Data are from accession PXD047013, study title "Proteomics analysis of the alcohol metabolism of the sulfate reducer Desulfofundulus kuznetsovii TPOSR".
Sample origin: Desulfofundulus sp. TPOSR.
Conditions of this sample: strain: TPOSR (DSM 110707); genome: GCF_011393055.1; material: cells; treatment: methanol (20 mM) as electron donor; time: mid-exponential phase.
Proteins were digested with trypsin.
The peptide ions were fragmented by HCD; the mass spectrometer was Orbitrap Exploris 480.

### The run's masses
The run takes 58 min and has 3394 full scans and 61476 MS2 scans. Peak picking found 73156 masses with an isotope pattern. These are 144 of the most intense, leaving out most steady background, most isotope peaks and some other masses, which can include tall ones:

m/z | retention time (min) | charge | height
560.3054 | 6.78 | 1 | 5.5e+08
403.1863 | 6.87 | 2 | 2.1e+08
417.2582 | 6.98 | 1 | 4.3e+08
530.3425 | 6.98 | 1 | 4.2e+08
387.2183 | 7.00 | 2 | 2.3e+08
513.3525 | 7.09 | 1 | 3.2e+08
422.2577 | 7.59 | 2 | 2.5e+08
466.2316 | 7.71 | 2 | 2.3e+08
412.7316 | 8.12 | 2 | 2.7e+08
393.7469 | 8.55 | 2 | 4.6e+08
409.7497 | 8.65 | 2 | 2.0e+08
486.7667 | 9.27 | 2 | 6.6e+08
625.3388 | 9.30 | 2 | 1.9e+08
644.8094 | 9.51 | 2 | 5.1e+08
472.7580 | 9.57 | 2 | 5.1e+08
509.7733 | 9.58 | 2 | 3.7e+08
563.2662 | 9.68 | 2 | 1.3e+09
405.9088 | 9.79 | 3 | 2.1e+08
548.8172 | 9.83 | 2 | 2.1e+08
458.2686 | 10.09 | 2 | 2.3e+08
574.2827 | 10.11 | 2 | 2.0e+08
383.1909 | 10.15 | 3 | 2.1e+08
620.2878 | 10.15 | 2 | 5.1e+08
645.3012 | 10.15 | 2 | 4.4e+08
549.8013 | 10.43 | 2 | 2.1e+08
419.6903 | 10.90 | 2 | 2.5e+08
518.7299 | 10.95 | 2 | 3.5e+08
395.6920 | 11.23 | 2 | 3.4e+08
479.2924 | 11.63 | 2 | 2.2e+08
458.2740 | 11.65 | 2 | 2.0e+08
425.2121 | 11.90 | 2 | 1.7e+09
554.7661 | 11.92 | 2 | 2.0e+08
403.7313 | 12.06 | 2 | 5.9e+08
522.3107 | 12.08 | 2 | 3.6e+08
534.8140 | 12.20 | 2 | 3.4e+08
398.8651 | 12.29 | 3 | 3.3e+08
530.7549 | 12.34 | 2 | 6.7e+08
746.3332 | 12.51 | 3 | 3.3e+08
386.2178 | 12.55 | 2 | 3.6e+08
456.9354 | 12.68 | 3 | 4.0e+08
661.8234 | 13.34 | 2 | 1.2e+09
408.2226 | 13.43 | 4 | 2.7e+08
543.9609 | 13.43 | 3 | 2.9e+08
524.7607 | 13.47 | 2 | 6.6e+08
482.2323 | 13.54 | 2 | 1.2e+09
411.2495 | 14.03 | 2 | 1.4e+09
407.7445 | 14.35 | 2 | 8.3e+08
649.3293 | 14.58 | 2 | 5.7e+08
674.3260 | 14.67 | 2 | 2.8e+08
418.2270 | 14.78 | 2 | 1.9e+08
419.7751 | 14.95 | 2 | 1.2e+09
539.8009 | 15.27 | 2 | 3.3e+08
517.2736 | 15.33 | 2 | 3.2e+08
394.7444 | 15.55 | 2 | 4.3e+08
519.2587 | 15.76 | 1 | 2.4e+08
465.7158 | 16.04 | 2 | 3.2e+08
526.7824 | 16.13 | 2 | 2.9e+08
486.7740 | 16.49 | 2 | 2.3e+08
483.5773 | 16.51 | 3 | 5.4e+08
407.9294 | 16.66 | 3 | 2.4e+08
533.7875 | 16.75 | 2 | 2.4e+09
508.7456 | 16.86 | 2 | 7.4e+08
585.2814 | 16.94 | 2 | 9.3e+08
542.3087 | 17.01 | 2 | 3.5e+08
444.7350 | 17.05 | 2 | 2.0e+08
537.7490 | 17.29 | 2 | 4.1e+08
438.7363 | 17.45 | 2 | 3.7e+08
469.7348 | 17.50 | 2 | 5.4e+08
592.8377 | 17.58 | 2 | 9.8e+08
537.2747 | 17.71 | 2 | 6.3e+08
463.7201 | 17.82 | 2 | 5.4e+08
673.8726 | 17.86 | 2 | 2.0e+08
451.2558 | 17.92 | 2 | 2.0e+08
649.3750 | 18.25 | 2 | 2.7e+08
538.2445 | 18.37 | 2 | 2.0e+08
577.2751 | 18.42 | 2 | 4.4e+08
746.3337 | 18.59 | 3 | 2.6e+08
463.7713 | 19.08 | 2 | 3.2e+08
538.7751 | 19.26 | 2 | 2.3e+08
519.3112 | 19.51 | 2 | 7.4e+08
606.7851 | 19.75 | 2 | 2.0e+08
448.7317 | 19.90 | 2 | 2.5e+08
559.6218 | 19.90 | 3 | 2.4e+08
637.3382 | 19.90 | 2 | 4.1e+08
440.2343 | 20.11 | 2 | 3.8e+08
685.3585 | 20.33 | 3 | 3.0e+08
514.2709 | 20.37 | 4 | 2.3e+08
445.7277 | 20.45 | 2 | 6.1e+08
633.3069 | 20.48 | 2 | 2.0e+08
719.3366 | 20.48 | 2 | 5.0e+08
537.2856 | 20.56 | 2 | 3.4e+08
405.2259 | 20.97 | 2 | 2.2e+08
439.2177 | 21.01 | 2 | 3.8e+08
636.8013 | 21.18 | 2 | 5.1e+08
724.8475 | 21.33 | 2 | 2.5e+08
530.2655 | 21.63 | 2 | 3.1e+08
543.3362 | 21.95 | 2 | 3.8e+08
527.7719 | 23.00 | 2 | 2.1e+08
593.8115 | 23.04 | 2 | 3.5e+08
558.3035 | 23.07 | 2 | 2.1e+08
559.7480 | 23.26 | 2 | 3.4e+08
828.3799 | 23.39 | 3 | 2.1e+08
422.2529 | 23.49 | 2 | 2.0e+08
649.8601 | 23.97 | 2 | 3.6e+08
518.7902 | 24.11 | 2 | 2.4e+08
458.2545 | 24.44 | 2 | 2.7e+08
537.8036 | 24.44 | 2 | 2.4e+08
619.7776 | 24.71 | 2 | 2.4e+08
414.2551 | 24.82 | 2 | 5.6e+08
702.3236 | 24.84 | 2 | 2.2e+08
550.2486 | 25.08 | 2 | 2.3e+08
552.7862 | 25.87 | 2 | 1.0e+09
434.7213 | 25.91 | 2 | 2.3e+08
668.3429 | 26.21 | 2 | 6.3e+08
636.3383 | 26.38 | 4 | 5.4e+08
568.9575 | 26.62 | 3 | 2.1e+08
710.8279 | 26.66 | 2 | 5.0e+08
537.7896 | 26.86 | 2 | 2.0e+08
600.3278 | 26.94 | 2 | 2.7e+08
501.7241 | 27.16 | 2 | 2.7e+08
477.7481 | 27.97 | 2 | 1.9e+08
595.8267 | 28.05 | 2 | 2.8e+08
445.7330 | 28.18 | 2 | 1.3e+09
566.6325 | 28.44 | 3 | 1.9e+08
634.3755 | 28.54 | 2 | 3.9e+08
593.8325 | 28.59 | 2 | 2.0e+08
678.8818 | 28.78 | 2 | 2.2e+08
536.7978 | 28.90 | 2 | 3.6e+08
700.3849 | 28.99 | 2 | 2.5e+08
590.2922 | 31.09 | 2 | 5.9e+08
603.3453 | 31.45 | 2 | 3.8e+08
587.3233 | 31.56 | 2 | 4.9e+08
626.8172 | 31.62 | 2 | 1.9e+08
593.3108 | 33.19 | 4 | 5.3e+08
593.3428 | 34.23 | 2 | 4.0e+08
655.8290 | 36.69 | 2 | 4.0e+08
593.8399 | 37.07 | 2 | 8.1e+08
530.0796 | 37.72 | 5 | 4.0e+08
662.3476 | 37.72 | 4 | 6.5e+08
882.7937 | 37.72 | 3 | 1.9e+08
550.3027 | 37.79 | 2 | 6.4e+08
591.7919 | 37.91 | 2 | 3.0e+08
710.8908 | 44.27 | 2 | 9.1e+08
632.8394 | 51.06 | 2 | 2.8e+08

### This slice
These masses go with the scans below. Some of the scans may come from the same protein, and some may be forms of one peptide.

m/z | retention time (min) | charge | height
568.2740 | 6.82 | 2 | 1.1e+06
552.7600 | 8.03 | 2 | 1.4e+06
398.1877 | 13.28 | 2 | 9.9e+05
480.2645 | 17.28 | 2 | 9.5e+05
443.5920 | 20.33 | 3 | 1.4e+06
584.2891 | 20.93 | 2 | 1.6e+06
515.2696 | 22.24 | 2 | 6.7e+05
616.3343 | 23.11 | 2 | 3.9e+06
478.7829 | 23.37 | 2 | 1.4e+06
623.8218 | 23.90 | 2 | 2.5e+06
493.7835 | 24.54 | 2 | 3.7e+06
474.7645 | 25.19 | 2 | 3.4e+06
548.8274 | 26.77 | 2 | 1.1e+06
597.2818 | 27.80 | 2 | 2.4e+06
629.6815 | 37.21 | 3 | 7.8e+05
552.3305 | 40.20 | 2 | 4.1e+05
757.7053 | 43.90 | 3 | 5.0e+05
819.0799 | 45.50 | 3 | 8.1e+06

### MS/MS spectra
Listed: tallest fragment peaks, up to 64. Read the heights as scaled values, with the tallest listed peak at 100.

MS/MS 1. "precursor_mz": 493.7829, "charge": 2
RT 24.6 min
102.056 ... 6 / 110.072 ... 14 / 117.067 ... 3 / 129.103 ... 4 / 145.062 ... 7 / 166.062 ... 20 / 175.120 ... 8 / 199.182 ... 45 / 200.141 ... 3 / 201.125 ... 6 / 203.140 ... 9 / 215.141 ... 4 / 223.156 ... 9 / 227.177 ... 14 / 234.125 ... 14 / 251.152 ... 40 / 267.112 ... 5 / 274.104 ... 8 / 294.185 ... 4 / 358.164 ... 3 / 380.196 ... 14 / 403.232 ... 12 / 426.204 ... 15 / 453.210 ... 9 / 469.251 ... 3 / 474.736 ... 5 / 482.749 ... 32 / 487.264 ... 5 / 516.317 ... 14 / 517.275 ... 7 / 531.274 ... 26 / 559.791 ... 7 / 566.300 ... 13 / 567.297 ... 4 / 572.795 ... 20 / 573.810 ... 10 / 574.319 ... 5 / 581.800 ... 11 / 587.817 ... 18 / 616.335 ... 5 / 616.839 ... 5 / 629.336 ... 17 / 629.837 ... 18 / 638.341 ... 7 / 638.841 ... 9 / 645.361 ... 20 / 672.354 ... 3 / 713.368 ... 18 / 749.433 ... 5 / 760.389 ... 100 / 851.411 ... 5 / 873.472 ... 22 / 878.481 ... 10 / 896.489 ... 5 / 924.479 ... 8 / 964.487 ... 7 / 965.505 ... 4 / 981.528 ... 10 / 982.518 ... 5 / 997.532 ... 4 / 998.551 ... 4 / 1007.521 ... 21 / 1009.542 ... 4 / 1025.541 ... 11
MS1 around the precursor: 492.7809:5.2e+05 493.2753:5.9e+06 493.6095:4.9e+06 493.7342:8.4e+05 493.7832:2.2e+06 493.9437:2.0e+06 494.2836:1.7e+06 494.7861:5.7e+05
Best candidate: LLDEIVER (confidence 0.99)
Protein: Phosphate ABC transporter ATP-binding protein, PhoT family (SAMN02745219_00662, A0A1M6CFW5, Desulfofundulus thermosubterraneus)
Fragment ions: 175.120 [y1], 403.232 [y3], 516.317 [y4], 645.361 [y5], 760.389 [y6], 873.472 [y7], 227.177 [b2], 199.182 [a2], 358.164 [LDE internal], 102.056 [E immonium]

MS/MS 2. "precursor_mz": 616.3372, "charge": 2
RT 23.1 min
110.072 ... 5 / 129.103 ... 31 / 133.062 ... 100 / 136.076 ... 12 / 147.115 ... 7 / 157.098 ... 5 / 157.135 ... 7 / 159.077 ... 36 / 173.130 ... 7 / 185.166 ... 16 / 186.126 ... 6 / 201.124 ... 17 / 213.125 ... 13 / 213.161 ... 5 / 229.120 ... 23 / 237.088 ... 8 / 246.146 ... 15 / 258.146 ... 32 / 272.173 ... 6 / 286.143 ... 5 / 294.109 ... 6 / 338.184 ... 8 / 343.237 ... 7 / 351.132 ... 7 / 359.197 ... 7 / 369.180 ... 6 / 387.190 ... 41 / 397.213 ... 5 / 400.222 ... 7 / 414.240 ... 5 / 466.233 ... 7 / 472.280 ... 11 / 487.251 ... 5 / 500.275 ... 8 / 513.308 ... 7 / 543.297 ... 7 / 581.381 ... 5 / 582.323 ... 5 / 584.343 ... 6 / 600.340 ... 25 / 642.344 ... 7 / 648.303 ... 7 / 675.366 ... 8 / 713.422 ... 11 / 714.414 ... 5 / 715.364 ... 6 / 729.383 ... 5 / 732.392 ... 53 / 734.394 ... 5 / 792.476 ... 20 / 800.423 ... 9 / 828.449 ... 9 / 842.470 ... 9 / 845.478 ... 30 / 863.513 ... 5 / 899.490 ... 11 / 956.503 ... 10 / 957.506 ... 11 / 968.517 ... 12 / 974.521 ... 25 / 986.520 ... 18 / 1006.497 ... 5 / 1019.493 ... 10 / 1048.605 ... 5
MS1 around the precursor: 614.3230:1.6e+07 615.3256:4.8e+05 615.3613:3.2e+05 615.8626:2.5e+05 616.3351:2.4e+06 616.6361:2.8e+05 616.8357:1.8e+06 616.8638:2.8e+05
Best candidate: TGVEIGKDVSLN (confidence 0.90)
Protein: NADPH-dependent glutamate synthase beta chain (SAMN02745219_00284, A0A1M6B2G6, Desulfofundulus thermosubterraneus)
Fragment ions: 133.062 [y1], 246.146 [y2], 675.366 [y6], 732.392 [y7], 845.478 [y8], 974.521 [y9], 159.077 [b2], 258.146 [b3], 387.190 [b4], 500.275 [b5], 800.423 [b8], 899.490 [b9], 986.520 [b10], 229.120 [y2-NH3], 414.240 [y4-H2O], 715.364 [y7-NH3], 828.449 [y8-NH3], 956.503 [y9-H2O], 369.180 [b4-H2O], 968.517 [b10-H2O], 359.197 [a4], 472.280 [a5], 129.103 [GV-CO internal], 157.098 [GV internal], 173.130 [SL-CO internal], 186.126 [GK internal], 201.124 [SL internal], 286.143 [GVE internal], 400.222 [GKDV internal], 957.506 [y9-H2O iso1]

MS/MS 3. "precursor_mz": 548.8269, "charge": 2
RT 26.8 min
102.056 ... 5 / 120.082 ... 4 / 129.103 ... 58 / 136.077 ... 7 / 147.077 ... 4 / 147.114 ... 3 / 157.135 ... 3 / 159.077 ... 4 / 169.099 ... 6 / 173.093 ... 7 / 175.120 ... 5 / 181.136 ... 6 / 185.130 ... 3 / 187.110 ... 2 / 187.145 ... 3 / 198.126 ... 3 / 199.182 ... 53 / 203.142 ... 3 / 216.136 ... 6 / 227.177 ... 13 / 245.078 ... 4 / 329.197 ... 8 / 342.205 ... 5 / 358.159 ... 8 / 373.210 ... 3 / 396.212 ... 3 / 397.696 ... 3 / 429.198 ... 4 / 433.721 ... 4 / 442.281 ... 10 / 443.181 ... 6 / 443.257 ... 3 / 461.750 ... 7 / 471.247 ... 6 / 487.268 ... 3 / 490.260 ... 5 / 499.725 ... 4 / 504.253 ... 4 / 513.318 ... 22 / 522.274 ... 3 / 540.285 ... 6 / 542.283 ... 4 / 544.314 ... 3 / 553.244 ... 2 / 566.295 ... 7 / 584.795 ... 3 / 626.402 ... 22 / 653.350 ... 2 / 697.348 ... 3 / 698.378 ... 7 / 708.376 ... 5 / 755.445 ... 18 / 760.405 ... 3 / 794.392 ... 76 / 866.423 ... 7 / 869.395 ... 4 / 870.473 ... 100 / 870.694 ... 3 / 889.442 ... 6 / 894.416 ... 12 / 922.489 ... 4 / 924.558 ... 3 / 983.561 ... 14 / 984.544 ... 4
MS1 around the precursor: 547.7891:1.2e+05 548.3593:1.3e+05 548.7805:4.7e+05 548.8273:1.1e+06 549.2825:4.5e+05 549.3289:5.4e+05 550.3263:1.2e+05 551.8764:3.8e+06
Best candidate: IIDELAIRPG (confidence 0.99)
Protein: Methyltransferase domain-containing protein (SAMN02745219_02687, A0A1M6JSD8, Desulfofundulus thermosubterraneus)
Fragment ions: 173.093 [y2], 329.197 [y3], 442.281 [y4], 513.318 [y5], 626.402 [y6], 755.445 [y7], 870.473 [y8], 983.561 [y9], 227.177 [b2], 342.205 [b3], 471.247 [b4], 924.558 [b8], 199.182 [a2], 157.135 [LA-CO internal], 185.130 [LA internal], 245.078 [DE internal], 429.198 [DELA internal], 102.056 [E immonium]

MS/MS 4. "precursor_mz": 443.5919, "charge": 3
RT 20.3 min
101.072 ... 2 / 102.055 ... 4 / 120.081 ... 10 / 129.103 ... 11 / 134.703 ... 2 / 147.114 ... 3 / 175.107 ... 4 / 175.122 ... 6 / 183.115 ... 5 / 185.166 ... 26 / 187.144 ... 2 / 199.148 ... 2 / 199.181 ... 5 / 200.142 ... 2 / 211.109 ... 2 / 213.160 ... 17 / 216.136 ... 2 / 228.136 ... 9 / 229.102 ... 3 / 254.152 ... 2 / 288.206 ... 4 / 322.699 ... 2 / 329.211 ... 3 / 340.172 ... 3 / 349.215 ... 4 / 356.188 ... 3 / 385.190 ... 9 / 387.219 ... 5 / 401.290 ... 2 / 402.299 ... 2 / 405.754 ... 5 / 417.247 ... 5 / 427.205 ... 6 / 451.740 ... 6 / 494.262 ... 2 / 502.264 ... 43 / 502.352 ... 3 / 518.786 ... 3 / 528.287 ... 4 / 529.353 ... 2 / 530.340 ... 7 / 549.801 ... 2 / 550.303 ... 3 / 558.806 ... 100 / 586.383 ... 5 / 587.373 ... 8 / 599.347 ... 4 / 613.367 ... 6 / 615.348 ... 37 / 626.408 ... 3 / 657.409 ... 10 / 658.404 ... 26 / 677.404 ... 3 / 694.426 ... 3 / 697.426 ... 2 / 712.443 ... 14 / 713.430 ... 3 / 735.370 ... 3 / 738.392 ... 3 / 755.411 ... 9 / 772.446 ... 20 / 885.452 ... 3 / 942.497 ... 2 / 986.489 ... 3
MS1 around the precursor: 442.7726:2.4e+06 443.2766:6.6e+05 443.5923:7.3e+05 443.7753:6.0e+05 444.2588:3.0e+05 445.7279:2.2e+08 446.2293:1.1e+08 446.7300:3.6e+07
Best candidate: VLITEEEIARR (confidence 0.99)
Protein: Hypoxanthine phosphoribosyltransferase (SAMN02745219_02441, A0A1M6IW22, Desulfofundulus thermosubterraneus)
Fragment ions: 175.122 [y1], 322.699 [y5²⁺], 387.219 [y6²⁺], 451.740 [y7²⁺], 502.264 [y8²⁺], 558.806 [y9²⁺], 615.348 [y10²⁺], 213.160 [b2], 885.452 [y7-NH3], 986.489 [y8-NH3], 549.801 [y9-H2O²⁺], 185.166 [a2], 102.055 [E immonium], 550.303 [y9-H2O²⁺ iso1]

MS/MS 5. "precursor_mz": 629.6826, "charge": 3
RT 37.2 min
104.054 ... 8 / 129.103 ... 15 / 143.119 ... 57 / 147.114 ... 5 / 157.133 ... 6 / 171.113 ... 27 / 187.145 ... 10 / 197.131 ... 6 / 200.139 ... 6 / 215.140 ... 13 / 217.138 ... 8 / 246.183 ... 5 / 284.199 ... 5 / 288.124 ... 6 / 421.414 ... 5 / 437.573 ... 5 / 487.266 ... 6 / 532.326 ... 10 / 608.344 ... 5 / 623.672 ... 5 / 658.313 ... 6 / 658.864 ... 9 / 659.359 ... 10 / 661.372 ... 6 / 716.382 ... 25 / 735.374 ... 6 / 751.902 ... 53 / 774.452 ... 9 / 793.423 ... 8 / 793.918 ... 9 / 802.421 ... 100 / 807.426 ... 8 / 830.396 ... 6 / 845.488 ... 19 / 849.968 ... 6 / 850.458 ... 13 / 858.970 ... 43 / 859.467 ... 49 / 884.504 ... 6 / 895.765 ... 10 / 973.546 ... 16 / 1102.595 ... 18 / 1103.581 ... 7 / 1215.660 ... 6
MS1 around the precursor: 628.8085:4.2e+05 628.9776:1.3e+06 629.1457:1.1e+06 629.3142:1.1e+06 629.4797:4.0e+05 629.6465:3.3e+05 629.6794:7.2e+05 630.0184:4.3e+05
Best candidate: GIITADTLEQAIERAGTK (confidence 0.99)
Protein: 6,7-dimethyl-8-ribityllumazine synthase (ribH, A0A1M6KFX8, Desulfofundulus thermosubterraneus)
Fragment ions: 147.114 [y1], 532.326 [y5], 661.372 [y6], 774.452 [y7], 845.488 [y8], 973.546 [y9], 1102.595 [y10], 1215.660 [y11], 608.344 [y11²⁺], 658.864 [y12²⁺], 716.382 [y13²⁺], 751.902 [y14²⁺], 802.421 [y15²⁺], 858.970 [y16²⁺], 171.113 [b2], 284.199 [b3], 129.103 [y1-H2O], 793.423 [y15-H2O²⁺], 793.918 [y15-NH3²⁺], 849.968 [y16-H2O²⁺], 850.458 [y16-NH3²⁺], 143.119 [a2], 623.672 [prec-H2O³⁺], 187.145 [IT-CO internal], 197.131 [IT-H2O internal], 215.140 [IT internal], 288.124 [TAD internal], 859.467 [y16²⁺ iso1]

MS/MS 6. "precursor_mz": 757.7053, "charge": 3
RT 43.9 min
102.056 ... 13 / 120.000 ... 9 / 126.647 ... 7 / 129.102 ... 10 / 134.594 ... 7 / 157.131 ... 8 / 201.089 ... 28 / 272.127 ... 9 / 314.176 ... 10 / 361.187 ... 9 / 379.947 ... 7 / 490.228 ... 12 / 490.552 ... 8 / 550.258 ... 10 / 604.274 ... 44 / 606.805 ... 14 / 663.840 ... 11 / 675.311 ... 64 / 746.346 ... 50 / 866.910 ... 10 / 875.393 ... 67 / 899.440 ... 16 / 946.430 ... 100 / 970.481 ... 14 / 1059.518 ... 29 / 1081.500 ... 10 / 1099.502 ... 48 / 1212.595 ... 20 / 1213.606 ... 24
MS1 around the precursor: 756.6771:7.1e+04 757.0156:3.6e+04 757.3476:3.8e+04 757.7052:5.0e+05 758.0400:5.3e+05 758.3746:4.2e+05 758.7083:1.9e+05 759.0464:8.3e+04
Best candidate: GEGGQGVQSVAEILAEAANEEGR (confidence 0.45) or GEGGQGVQSVAEIIAEAANEEGR (confidence 0.45)
Mass alone cannot separate the I and L versions.
Protein: Ketoisovalerate oxidoreductase (GFC01_08270, A0A6N7IQB5, Desulfofundulus thermobenzoicus)
Fragment ions (first sequence): 361.187 [y3], 490.228 [y4], 604.274 [y5], 675.311 [y6], 746.346 [y7], 875.393 [y8], 946.430 [y9], 1059.518 [y10], 1099.502 [b12], 1212.595 [b13], 1081.500 [b12-H2O], 201.089 [AE internal], 272.127 [AEA internal], 314.176 [AEI internal], 102.056 [E immonium], 1213.606 [b13 iso1]

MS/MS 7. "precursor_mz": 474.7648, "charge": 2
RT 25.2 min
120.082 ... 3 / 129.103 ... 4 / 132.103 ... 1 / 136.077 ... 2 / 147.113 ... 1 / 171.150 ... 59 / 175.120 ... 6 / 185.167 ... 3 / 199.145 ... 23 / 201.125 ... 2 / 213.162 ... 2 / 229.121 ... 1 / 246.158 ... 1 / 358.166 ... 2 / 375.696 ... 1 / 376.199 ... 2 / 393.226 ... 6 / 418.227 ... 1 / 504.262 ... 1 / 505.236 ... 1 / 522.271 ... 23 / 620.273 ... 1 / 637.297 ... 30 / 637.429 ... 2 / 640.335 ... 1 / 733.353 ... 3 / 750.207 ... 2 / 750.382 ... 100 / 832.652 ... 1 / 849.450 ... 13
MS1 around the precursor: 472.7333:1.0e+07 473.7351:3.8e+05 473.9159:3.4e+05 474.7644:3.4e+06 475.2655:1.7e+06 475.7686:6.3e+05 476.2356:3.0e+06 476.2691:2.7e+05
Best candidate: VVLDEFAR (confidence 0.99)
Protein: Glucose-1-phosphate thymidylyltransferase (SAMN02745219_01293, A0A1M6EVI1, Desulfofundulus thermosubterraneus)
Fragment ions: 175.120 [y1], 246.158 [y2], 393.226 [y3], 522.271 [y4], 637.297 [y5], 750.382 [y6], 375.696 [y6²⁺], 849.450 [y7], 199.145 [b2], 376.199 [y3-NH3], 504.262 [y4-H2O], 620.273 [y5-NH3], 733.353 [y6-NH3], 171.150 [a2], 185.167 [VL-CO internal], 201.125 [LD-CO internal], 213.162 [VL internal], 229.121 [LD internal], 358.166 [LDE internal], 505.236 [LDEF internal], 120.082 [F immonium]

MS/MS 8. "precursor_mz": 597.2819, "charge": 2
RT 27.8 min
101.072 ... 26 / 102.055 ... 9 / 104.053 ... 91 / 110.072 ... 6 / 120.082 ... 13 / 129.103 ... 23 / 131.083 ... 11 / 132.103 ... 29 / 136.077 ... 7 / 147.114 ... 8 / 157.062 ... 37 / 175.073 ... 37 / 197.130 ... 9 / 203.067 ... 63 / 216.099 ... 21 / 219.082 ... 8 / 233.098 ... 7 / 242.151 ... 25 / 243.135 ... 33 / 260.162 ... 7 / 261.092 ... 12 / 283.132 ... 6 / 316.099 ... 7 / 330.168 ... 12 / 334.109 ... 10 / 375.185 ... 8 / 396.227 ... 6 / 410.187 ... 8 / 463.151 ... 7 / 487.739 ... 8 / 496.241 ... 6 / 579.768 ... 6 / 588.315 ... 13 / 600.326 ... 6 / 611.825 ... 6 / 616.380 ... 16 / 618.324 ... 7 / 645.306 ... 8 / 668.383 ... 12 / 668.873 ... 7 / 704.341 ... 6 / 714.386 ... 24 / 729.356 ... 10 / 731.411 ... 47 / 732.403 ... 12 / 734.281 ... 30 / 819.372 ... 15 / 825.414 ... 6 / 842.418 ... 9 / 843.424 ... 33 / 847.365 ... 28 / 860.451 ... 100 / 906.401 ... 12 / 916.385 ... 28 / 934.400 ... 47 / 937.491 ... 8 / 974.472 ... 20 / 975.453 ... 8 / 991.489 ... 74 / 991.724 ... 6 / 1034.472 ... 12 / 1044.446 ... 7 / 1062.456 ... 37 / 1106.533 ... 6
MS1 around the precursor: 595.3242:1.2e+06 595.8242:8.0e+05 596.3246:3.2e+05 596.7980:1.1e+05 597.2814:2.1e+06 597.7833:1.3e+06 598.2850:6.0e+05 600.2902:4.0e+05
Best candidate: SDMEDRLSQL (confidence 0.99)
Protein: Uncharacterized protein (SAMN02745219_03229, A0A1M6LST7, Desulfofundulus thermosubterraneus)
Fragment ions: 132.103 [y1], 260.162 [y2], 616.380 [y5], 731.411 [y6], 860.451 [y7], 991.489 [y8], 203.067 [b2], 334.109 [b3], 463.151 [b4], 734.281 [b6], 847.365 [b7], 934.400 [b8], 1062.456 [b9], 242.151 [y2-H2O], 243.135 [y2-NH3], 330.168 [y3-NH3], 714.386 [y6-NH3], 843.424 [y7-NH3], 974.472 [y8-NH3], 487.739 [y8-NH3²⁺], 316.099 [b3-H2O], 916.385 [b8-H2O], 1044.446 [b9-H2O], 175.073 [a2], 819.372 [a7], 906.401 [a8], 216.099 [SQ internal], 233.098 [ME-CO internal], 261.092 [ME internal], 101.072 [Q immonium], 102.055 [E immonium], 104.053 [M immonium]

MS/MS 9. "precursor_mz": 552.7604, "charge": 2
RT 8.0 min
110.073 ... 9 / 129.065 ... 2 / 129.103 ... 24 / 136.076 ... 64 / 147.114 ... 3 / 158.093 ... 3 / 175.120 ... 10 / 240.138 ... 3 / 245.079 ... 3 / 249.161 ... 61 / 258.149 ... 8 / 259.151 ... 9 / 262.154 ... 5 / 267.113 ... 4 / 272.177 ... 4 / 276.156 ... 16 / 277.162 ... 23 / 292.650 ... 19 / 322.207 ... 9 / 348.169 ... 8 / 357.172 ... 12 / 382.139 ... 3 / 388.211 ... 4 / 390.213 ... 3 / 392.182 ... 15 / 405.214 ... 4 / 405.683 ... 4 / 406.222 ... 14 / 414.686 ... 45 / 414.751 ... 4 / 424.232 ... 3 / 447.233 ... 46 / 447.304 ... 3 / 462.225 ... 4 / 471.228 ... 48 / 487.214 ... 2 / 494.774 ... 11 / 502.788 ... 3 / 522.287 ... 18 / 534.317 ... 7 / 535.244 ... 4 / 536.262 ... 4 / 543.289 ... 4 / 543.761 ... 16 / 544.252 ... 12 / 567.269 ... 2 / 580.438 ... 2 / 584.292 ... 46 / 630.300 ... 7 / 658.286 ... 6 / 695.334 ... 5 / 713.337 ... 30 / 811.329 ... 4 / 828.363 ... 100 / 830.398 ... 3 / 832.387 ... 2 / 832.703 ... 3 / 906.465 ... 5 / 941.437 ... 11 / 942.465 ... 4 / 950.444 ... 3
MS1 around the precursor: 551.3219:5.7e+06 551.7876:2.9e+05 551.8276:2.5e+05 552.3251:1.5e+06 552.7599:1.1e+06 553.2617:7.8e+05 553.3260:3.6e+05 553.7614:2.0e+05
Best candidate: YLDEHGQSR (confidence 0.99)
Protein: Proline--tRNA ligase (proS, A0A1M6B4B7, Desulfofundulus thermosubterraneus)
Fragment ions: 175.120 [y1], 262.154 [y2], 390.213 [y3], 447.233 [y4], 584.292 [y5], 292.650 [y5²⁺], 713.337 [y6], 357.172 [y6²⁺], 828.363 [y7], 414.686 [y7²⁺], 471.228 [y8²⁺], 392.182 [b3], 658.286 [b5], 158.093 [y1-NH3], 567.269 [y5-NH3], 348.169 [y6-H2O²⁺], 811.329 [y7-NH3], 405.683 [y7-H2O²⁺], 462.225 [y8-H2O²⁺], 249.161 [a2], 544.252 [prec-NH3²⁺], 245.079 [DE internal], 267.113 [EH internal], 382.139 [DEH internal], 110.073 [H immonium], 136.076 [Y immonium]

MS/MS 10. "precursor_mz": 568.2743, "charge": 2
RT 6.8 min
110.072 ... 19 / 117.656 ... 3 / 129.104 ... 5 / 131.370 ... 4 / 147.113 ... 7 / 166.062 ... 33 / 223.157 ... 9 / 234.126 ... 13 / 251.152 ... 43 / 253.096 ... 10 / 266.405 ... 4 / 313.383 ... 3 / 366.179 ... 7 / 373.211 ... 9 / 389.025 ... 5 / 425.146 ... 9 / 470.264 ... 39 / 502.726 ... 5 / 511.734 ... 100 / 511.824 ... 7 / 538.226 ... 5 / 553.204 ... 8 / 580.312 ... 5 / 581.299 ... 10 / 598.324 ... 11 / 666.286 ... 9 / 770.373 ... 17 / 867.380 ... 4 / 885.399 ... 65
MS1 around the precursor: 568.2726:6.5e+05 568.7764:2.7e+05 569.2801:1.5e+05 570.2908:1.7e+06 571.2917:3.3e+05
Best candidate: IHDGDQPPEK (confidence 0.99)
Protein: Rubredoxin-like domain-containing protein (SAMN02745219_03240, A0A1M6LTJ8, Desulfofundulus thermosubterraneus)
Fragment ions: 147.113 [y1], 373.211 [y3], 470.264 [y4], 598.324 [y5], 770.373 [y7], 885.399 [y8], 511.734 [y9²⁺], 251.152 [b2], 366.179 [b3], 538.226 [b5], 666.286 [b6], 129.104 [y1-H2O], 580.312 [y5-H2O], 581.299 [y5-NH3], 867.380 [y8-H2O], 502.726 [y9-H2O²⁺], 223.157 [a2], 253.096 [HD internal], 425.146 [HDGD internal], 110.072 [H immonium]

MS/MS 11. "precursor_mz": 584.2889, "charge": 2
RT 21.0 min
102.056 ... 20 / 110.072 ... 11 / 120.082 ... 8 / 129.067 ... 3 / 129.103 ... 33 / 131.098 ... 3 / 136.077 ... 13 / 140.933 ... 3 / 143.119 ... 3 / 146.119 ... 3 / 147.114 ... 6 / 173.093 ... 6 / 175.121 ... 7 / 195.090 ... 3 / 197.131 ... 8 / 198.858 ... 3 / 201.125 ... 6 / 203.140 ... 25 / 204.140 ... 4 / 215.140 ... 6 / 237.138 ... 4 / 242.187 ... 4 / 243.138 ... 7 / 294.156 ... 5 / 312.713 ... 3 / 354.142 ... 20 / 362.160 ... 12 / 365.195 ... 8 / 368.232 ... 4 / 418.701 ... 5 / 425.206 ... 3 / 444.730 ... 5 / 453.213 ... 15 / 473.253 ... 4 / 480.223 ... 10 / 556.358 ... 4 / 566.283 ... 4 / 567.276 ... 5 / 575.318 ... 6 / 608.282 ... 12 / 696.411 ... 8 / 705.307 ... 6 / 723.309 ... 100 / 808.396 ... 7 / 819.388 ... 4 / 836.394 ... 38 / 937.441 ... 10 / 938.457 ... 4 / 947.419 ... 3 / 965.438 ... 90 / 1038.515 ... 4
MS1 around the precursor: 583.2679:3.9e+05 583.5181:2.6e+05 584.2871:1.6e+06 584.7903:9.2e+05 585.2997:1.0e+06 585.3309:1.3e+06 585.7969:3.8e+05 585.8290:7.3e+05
Best candidate: HGVADQDIEIA (confidence 0.99)
Protein: 6,7-dimethyl-8-ribityllumazine synthase (ribH, A0A1M6KFX8, Desulfofundulus thermosubterraneus)
Fragment ions: 203.140 [y2], 195.090 [b2], 294.156 [b3], 365.195 [b4], 480.223 [b5], 608.282 [b6], 723.309 [b7], 362.160 [b7²⁺], 836.394 [b8], 418.701 [b8²⁺], 965.438 [b9], 947.419 [b9-H2O], 808.396 [a8], 937.441 [a9], 215.140 [IE-CO internal], 243.138 [IE internal], 102.056 [E immonium], 110.072 [H immonium]

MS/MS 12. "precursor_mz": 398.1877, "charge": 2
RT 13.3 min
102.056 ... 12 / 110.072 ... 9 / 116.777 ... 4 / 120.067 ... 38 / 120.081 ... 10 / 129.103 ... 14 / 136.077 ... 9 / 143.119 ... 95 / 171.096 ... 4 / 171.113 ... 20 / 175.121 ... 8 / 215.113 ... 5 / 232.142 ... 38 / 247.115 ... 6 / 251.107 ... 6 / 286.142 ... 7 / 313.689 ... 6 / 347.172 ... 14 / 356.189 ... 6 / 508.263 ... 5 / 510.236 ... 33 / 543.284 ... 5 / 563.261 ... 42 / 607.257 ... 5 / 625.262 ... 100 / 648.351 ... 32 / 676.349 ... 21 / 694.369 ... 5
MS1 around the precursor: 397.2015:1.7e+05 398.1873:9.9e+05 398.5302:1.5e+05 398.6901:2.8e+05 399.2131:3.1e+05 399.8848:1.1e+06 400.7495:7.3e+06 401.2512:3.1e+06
Best candidate: GLDYDGR (confidence 0.99)
Protein: Hypoxanthine phosphoribosyltransferase (SAMN02745219_02441, A0A1M6IW22, Desulfofundulus thermosubterraneus)
Fragment ions: 175.121 [y1], 232.142 [y2], 347.172 [y3], 510.236 [y4], 625.262 [y5], 171.113 [b2], 286.142 [b3], 215.113 [y2-NH3], 607.257 [y5-H2O], 143.119 [a2], 136.077 [Y immonium]

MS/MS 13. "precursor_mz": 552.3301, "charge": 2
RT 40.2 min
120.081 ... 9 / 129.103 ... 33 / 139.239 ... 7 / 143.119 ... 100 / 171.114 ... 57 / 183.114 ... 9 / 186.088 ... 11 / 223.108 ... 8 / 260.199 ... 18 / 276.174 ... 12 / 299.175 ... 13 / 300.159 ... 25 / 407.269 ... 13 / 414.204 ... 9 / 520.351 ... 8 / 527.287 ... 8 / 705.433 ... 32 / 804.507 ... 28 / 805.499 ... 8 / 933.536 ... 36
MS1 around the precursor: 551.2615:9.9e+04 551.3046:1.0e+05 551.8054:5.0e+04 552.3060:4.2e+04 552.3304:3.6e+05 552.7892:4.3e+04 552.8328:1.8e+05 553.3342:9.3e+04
Best candidate: GIEVGQIFKL (confidence 0.99)
Protein: Proline--tRNA ligase (proS, A0A1M6B4B7, Desulfofundulus thermosubterraneus)
Fragment ions: 260.199 [y2], 407.269 [y3], 520.351 [y4], 705.433 [y6], 804.507 [y7], 933.536 [y8], 171.114 [b2], 300.159 [b3], 143.119 [a2], 186.088 [GQ internal], 276.174 [FK internal], 299.175 [GQI internal], 414.204 [EVGQ internal], 120.081 [F immonium]

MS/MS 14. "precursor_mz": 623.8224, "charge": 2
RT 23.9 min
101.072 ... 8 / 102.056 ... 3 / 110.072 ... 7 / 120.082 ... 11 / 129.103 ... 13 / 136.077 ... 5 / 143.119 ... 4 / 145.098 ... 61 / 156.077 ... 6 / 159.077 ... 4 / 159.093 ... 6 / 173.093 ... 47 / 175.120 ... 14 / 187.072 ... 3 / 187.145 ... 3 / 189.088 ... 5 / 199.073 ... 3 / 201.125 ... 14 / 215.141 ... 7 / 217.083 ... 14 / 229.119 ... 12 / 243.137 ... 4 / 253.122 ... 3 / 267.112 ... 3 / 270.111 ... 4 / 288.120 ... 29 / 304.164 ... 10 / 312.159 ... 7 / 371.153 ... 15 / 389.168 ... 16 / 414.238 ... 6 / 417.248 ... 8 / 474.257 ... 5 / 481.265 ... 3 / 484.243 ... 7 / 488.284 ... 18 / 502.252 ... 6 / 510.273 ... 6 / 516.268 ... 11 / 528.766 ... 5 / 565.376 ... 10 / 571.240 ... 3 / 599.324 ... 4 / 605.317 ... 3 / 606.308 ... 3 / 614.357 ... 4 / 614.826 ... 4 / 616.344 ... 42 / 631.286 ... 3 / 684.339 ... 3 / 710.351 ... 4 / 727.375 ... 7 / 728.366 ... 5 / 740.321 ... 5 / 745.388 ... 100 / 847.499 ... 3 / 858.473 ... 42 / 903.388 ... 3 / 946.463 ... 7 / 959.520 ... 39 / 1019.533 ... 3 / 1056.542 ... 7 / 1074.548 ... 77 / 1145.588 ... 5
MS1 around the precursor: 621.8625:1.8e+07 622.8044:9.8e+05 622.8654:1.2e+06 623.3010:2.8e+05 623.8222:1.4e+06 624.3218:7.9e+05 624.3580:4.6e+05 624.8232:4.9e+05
Best candidate: TADTLEQAIER (confidence 0.75) or TADTIEQAIER (confidence 0.20)
Mass alone cannot separate the I and L versions.
Protein: 6,7-dimethyl-8-ribityllumazine synthase (ribH, A0A1M6KFX8, Desulfofundulus thermosubterraneus)
Fragment ions (first sequence): 175.120 [y1], 304.164 [y2], 417.248 [y3], 488.284 [y4], 616.344 [y5], 745.388 [y6], 858.473 [y7], 959.520 [y8], 1074.548 [y9], 1145.588 [y10], 173.093 [b2], 288.120 [b3], 389.168 [b4], 502.252 [b5], 599.324 [y5-NH3], 727.375 [y6-H2O], 728.366 [y6-NH3], 1056.542 [y9-H2O], 270.111 [b3-H2O], 484.243 [b5-H2O], 145.098 [a2], 474.257 [a5], 159.077 [AD-CO internal], 187.072 [AD internal], 187.145 [TL-CO internal], 189.088 [DT-CO internal], 199.073 [DT-H2O internal], 215.141 [TL internal], 217.083 [DT internal], 243.137 [LE internal], 101.072 [Q immonium], 102.056 [E immonium]

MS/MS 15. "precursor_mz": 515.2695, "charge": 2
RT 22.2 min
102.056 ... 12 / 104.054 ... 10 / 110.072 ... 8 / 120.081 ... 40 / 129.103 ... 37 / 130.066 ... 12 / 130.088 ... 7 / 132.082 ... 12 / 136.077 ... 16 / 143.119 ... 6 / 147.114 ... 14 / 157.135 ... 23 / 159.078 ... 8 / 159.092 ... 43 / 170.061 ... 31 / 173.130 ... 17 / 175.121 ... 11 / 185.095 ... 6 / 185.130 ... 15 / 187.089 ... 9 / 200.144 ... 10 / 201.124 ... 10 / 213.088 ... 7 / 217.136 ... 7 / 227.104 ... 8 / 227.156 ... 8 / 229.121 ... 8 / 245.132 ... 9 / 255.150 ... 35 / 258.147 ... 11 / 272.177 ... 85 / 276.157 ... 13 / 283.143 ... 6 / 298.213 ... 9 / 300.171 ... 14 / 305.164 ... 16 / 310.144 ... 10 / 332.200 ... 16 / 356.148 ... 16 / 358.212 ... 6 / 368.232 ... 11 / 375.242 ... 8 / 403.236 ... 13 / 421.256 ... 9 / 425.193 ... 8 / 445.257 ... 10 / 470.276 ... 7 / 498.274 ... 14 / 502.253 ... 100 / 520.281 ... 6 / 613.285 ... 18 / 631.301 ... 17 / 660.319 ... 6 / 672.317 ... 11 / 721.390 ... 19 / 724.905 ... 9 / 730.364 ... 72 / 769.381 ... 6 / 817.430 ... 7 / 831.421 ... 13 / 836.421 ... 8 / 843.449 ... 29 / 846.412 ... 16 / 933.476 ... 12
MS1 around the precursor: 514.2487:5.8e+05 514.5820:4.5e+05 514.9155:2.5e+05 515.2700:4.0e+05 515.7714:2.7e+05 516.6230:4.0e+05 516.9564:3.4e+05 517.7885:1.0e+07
Best candidate: WIVEPEEK (confidence 0.99)
Protein: Endonuclease, Uma2 family (Restriction endonuclease fold) (SAMN02745219_00709, A0A1M6CNV7, Desulfofundulus thermosubterraneus)
Fragment ions: 147.114 [y1], 276.157 [y2], 502.253 [y4], 631.301 [y5], 730.364 [y6], 843.449 [y7], 300.171 [b2], 129.103 [y1-H2O], 130.088 [y1-NH3], 258.147 [y2-H2O], 613.285 [y5-H2O], 272.177 [a2], 356.148 [EPE internal], 102.056 [E immonium], 159.092 [W immonium]

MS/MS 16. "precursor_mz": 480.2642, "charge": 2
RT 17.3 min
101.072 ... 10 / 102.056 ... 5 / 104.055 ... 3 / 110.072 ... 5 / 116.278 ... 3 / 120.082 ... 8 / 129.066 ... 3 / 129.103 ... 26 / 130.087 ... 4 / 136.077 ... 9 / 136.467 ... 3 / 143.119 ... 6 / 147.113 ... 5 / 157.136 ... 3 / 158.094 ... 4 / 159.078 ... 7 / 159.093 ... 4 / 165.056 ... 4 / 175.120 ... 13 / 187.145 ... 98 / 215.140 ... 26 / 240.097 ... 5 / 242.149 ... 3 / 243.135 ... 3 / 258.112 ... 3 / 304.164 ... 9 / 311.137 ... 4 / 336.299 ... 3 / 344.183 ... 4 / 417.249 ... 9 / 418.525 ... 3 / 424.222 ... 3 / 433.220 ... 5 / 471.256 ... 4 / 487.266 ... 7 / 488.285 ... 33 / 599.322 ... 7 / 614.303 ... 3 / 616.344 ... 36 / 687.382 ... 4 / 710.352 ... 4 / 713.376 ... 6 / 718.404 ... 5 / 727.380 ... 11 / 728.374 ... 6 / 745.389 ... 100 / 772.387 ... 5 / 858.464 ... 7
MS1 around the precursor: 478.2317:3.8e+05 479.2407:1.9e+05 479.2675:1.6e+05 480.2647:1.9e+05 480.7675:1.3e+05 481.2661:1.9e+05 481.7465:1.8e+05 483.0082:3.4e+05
Best candidate: TLEQAIER (confidence 0.75) or TIEQAIER (confidence 0.20)
Mass alone cannot separate the I and L versions.
Protein: 6,7-dimethyl-8-ribityllumazine synthase (ribH, A0A1M6KFX8, Desulfofundulus thermosubterraneus)
Fragment ions (first sequence): 175.120 [y1], 304.164 [y2], 417.249 [y3], 488.285 [y4], 616.344 [y5], 745.389 [y6], 858.464 [y7], 215.140 [b2], 344.183 [b3], 158.094 [y1-NH3], 599.322 [y5-NH3], 727.380 [y6-H2O], 728.374 [y6-NH3], 187.145 [a2], 471.256 [prec-H2O²⁺], 240.097 [EQ-H2O internal], 243.135 [LE internal], 258.112 [EQ internal], 101.072 [Q immonium], 102.056 [E immonium]

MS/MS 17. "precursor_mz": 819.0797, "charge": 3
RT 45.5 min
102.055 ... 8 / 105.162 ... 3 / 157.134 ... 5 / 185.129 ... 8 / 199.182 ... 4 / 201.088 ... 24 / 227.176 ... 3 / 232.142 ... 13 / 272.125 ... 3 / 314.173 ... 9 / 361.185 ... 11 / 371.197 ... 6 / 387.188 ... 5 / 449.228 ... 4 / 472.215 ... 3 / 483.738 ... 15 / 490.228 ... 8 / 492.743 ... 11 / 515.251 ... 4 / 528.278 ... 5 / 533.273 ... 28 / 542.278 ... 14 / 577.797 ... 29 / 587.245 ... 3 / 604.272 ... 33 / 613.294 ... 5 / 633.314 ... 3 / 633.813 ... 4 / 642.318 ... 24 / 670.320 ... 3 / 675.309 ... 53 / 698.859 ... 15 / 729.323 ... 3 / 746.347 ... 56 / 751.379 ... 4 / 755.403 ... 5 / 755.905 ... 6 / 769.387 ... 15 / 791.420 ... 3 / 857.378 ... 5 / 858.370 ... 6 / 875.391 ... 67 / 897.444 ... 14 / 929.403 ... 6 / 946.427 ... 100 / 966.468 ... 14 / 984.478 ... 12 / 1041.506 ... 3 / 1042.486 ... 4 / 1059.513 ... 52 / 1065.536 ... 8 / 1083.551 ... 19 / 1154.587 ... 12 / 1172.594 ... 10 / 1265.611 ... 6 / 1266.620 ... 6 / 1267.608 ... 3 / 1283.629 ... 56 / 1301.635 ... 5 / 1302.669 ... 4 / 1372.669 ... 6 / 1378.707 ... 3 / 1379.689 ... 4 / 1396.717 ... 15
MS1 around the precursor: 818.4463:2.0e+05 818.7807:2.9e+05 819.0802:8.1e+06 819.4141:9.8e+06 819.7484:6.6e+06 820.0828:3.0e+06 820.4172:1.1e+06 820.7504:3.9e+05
Best candidate: LAGEGGQGVQSVAEILAEAANEEGR (confidence 0.50) or LAGEGGQGVQSVAEIIAEAANEEGR (confidence 0.50)
Mass alone cannot separate the I and L versions.
Protein: Ketoisovalerate oxidoreductase (GFC01_08270, A0A6N7IQB5, Desulfofundulus thermobenzoicus)
Fragment ions (first sequence): 232.142 [y2], 361.185 [y3], 490.228 [y4], 604.272 [y5], 675.309 [y6], 746.347 [y7], 875.391 [y8], 946.427 [y9], 1059.513 [y10], 1172.594 [y11], 1301.635 [y12], 1372.669 [y13], 185.129 [b2], 371.197 [b4], 613.294 [b7], 670.320 [b8], 769.387 [b9], 897.444 [b10], 984.478 [b11], 1083.551 [b12], 1154.587 [b13], 1283.629 [b14], 1396.717 [b15], 472.215 [y4-H2O], 587.245 [y5-NH3], 729.323 [y7-NH3], 857.378 [y8-H2O], 858.370 [y8-NH3], 929.403 [y9-NH3], 1041.506 [y10-H2O], 1042.486 [y10-NH3], 577.797 [y11-H2O²⁺], 642.318 [y12-H2O²⁺], 751.379 [b9-H2O], 966.468 [b11-H2O], 1065.536 [b12-H2O], 1265.611 [b14-H2O], 1378.707 [b15-H2O], 1379.689 [b15-NH3], 157.134 [a2], 199.182 [IL-CO internal], 201.088 [AE internal], 227.176 [IL internal], 272.125 [AEA internal], 314.173 [AEI internal], 387.188 [SVAE internal], 102.055 [E immonium], 1266.620 [b14-H2O iso1]

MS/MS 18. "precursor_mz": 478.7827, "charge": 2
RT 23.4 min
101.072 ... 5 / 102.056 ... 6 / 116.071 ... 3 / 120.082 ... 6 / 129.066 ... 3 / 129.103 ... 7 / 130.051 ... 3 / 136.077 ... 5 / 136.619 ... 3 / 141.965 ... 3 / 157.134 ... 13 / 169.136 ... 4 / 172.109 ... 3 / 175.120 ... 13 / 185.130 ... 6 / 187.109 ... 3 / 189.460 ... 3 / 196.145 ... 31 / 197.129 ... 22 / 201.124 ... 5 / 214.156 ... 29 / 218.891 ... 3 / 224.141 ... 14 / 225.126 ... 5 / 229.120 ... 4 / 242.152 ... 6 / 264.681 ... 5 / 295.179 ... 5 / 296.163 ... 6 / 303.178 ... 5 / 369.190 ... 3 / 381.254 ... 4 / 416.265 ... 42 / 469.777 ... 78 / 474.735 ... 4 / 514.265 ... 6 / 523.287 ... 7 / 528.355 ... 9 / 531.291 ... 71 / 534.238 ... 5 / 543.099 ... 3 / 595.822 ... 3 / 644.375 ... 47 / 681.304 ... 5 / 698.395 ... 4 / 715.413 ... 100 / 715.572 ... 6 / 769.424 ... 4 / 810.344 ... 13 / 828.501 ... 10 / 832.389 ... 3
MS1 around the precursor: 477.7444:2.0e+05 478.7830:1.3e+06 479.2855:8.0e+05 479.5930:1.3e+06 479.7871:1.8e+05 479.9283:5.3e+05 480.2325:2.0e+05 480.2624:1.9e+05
Best candidate: QLALDLQR (confidence 0.99)
Protein: Stage 0 sporulation protein A homolog (SAMN02745219_02036, A0A1M6HLG3, Desulfofundulus thermosubterraneus)
Fragment ions: 175.120 [y1], 303.178 [y2], 416.265 [y3], 531.291 [y4], 644.375 [y5], 715.413 [y6], 828.501 [y7], 242.152 [b2], 514.265 [y4-NH3], 698.395 [y6-NH3], 224.141 [b2-H2O], 225.126 [b2-NH3], 295.179 [b3-H2O], 296.163 [b3-NH3], 523.287 [b5-H2O], 101.072 [a1], 214.156 [a2], 469.777 [prec-H2O²⁺], 157.134 [LA-CO internal], 185.130 [LA internal], 201.124 [LD-CO internal], 229.120 [LD internal]

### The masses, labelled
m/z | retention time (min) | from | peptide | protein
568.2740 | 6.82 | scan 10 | IHDGDQPPEK | Rubredoxin-like domain-containing protein (A0A1M6LTJ8)
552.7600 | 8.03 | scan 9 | YLDEHGQSR | proS
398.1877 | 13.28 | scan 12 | GLDYDGR | Hypoxanthine phosphoribosyltransferase (A0A1M6IW22)
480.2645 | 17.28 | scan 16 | TLEQAIER (I or L uncertain) | ribH
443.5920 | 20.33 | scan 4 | VLITEEEIARR | Hypoxanthine phosphoribosyltransferase (A0A1M6IW22)
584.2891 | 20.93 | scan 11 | HGVADQDIEIA | ribH
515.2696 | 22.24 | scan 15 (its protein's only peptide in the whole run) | WIVEPEEK | Endonuclease, Uma2 family (Restriction endonuclease fold) (A0A1M6CNV7) (rests on one peptide)
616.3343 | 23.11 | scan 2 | TGVEIGKDVSLN | NADPH-dependent glutamate synthase beta chain (A0A1M6B2G6)
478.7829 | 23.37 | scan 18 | QLALDLQR | Stage 0 sporulation protein A homolog (A0A1M6HLG3)
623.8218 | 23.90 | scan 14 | TADTLEQAIER (I or L uncertain) | ribH
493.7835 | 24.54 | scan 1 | LLDEIVER | Phosphate ABC transporter ATP-binding protein, PhoT family (A0A1M6CFW5)
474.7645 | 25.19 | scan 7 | VVLDEFAR | Glucose-1-phosphate thymidylyltransferase (A0A1M6EVI1)
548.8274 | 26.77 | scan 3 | IIDELAIRPG | Methyltransferase domain-containing protein (A0A1M6JSD8)
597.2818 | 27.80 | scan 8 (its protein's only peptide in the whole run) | SDMEDRLSQL | Uncharacterized protein (A0A1M6LST7) (rests on one peptide)
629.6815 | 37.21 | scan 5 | GIITADTLEQAIERAGTK | ribH
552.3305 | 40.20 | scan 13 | GIEVGQIFKL | proS
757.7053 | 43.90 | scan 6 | GEGGQGVQSVAEILAEAANEEGR (I or L uncertain) | Ketoisovalerate oxidoreductase (A0A6N7IQB5)
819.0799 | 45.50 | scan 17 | LAGEGGQGVQSVAEILAEAANEEGR (I or L uncertain) | Ketoisovalerate oxidoreductase (A0A6N7IQB5)

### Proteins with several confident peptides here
- Scans 4 and 12: 2 peptides of Hypoxanthine phosphoribosyltransferase (SAMN02745219_02441, A0A1M6IW22, Desulfofundulus thermosubterraneus). These scans cover residues 8-18 and 156-162 of its 185 residues.
- Scans 5, 11, 14 and 16: 4 peptides of 6,7-dimethyl-8-ribityllumazine synthase (ribH, A0A1M6KFX8, Desulfofundulus thermosubterraneus). These scans cover residues 42-52 and 115-132 of its 155 residues.
- Scans 6 and 17: 2 peptides of Ketoisovalerate oxidoreductase (GFC01_08270, A0A6N7IQB5, Desulfofundulus thermobenzoicus). These scans cover residues 9-33 of its 188 residues.
- Scans 9 and 13: 2 peptides of Proline--tRNA ligase (proS, A0A1M6B4B7, Desulfofundulus thermosubterraneus). These scans cover residues 407-416 and 428-436 of its 571 residues.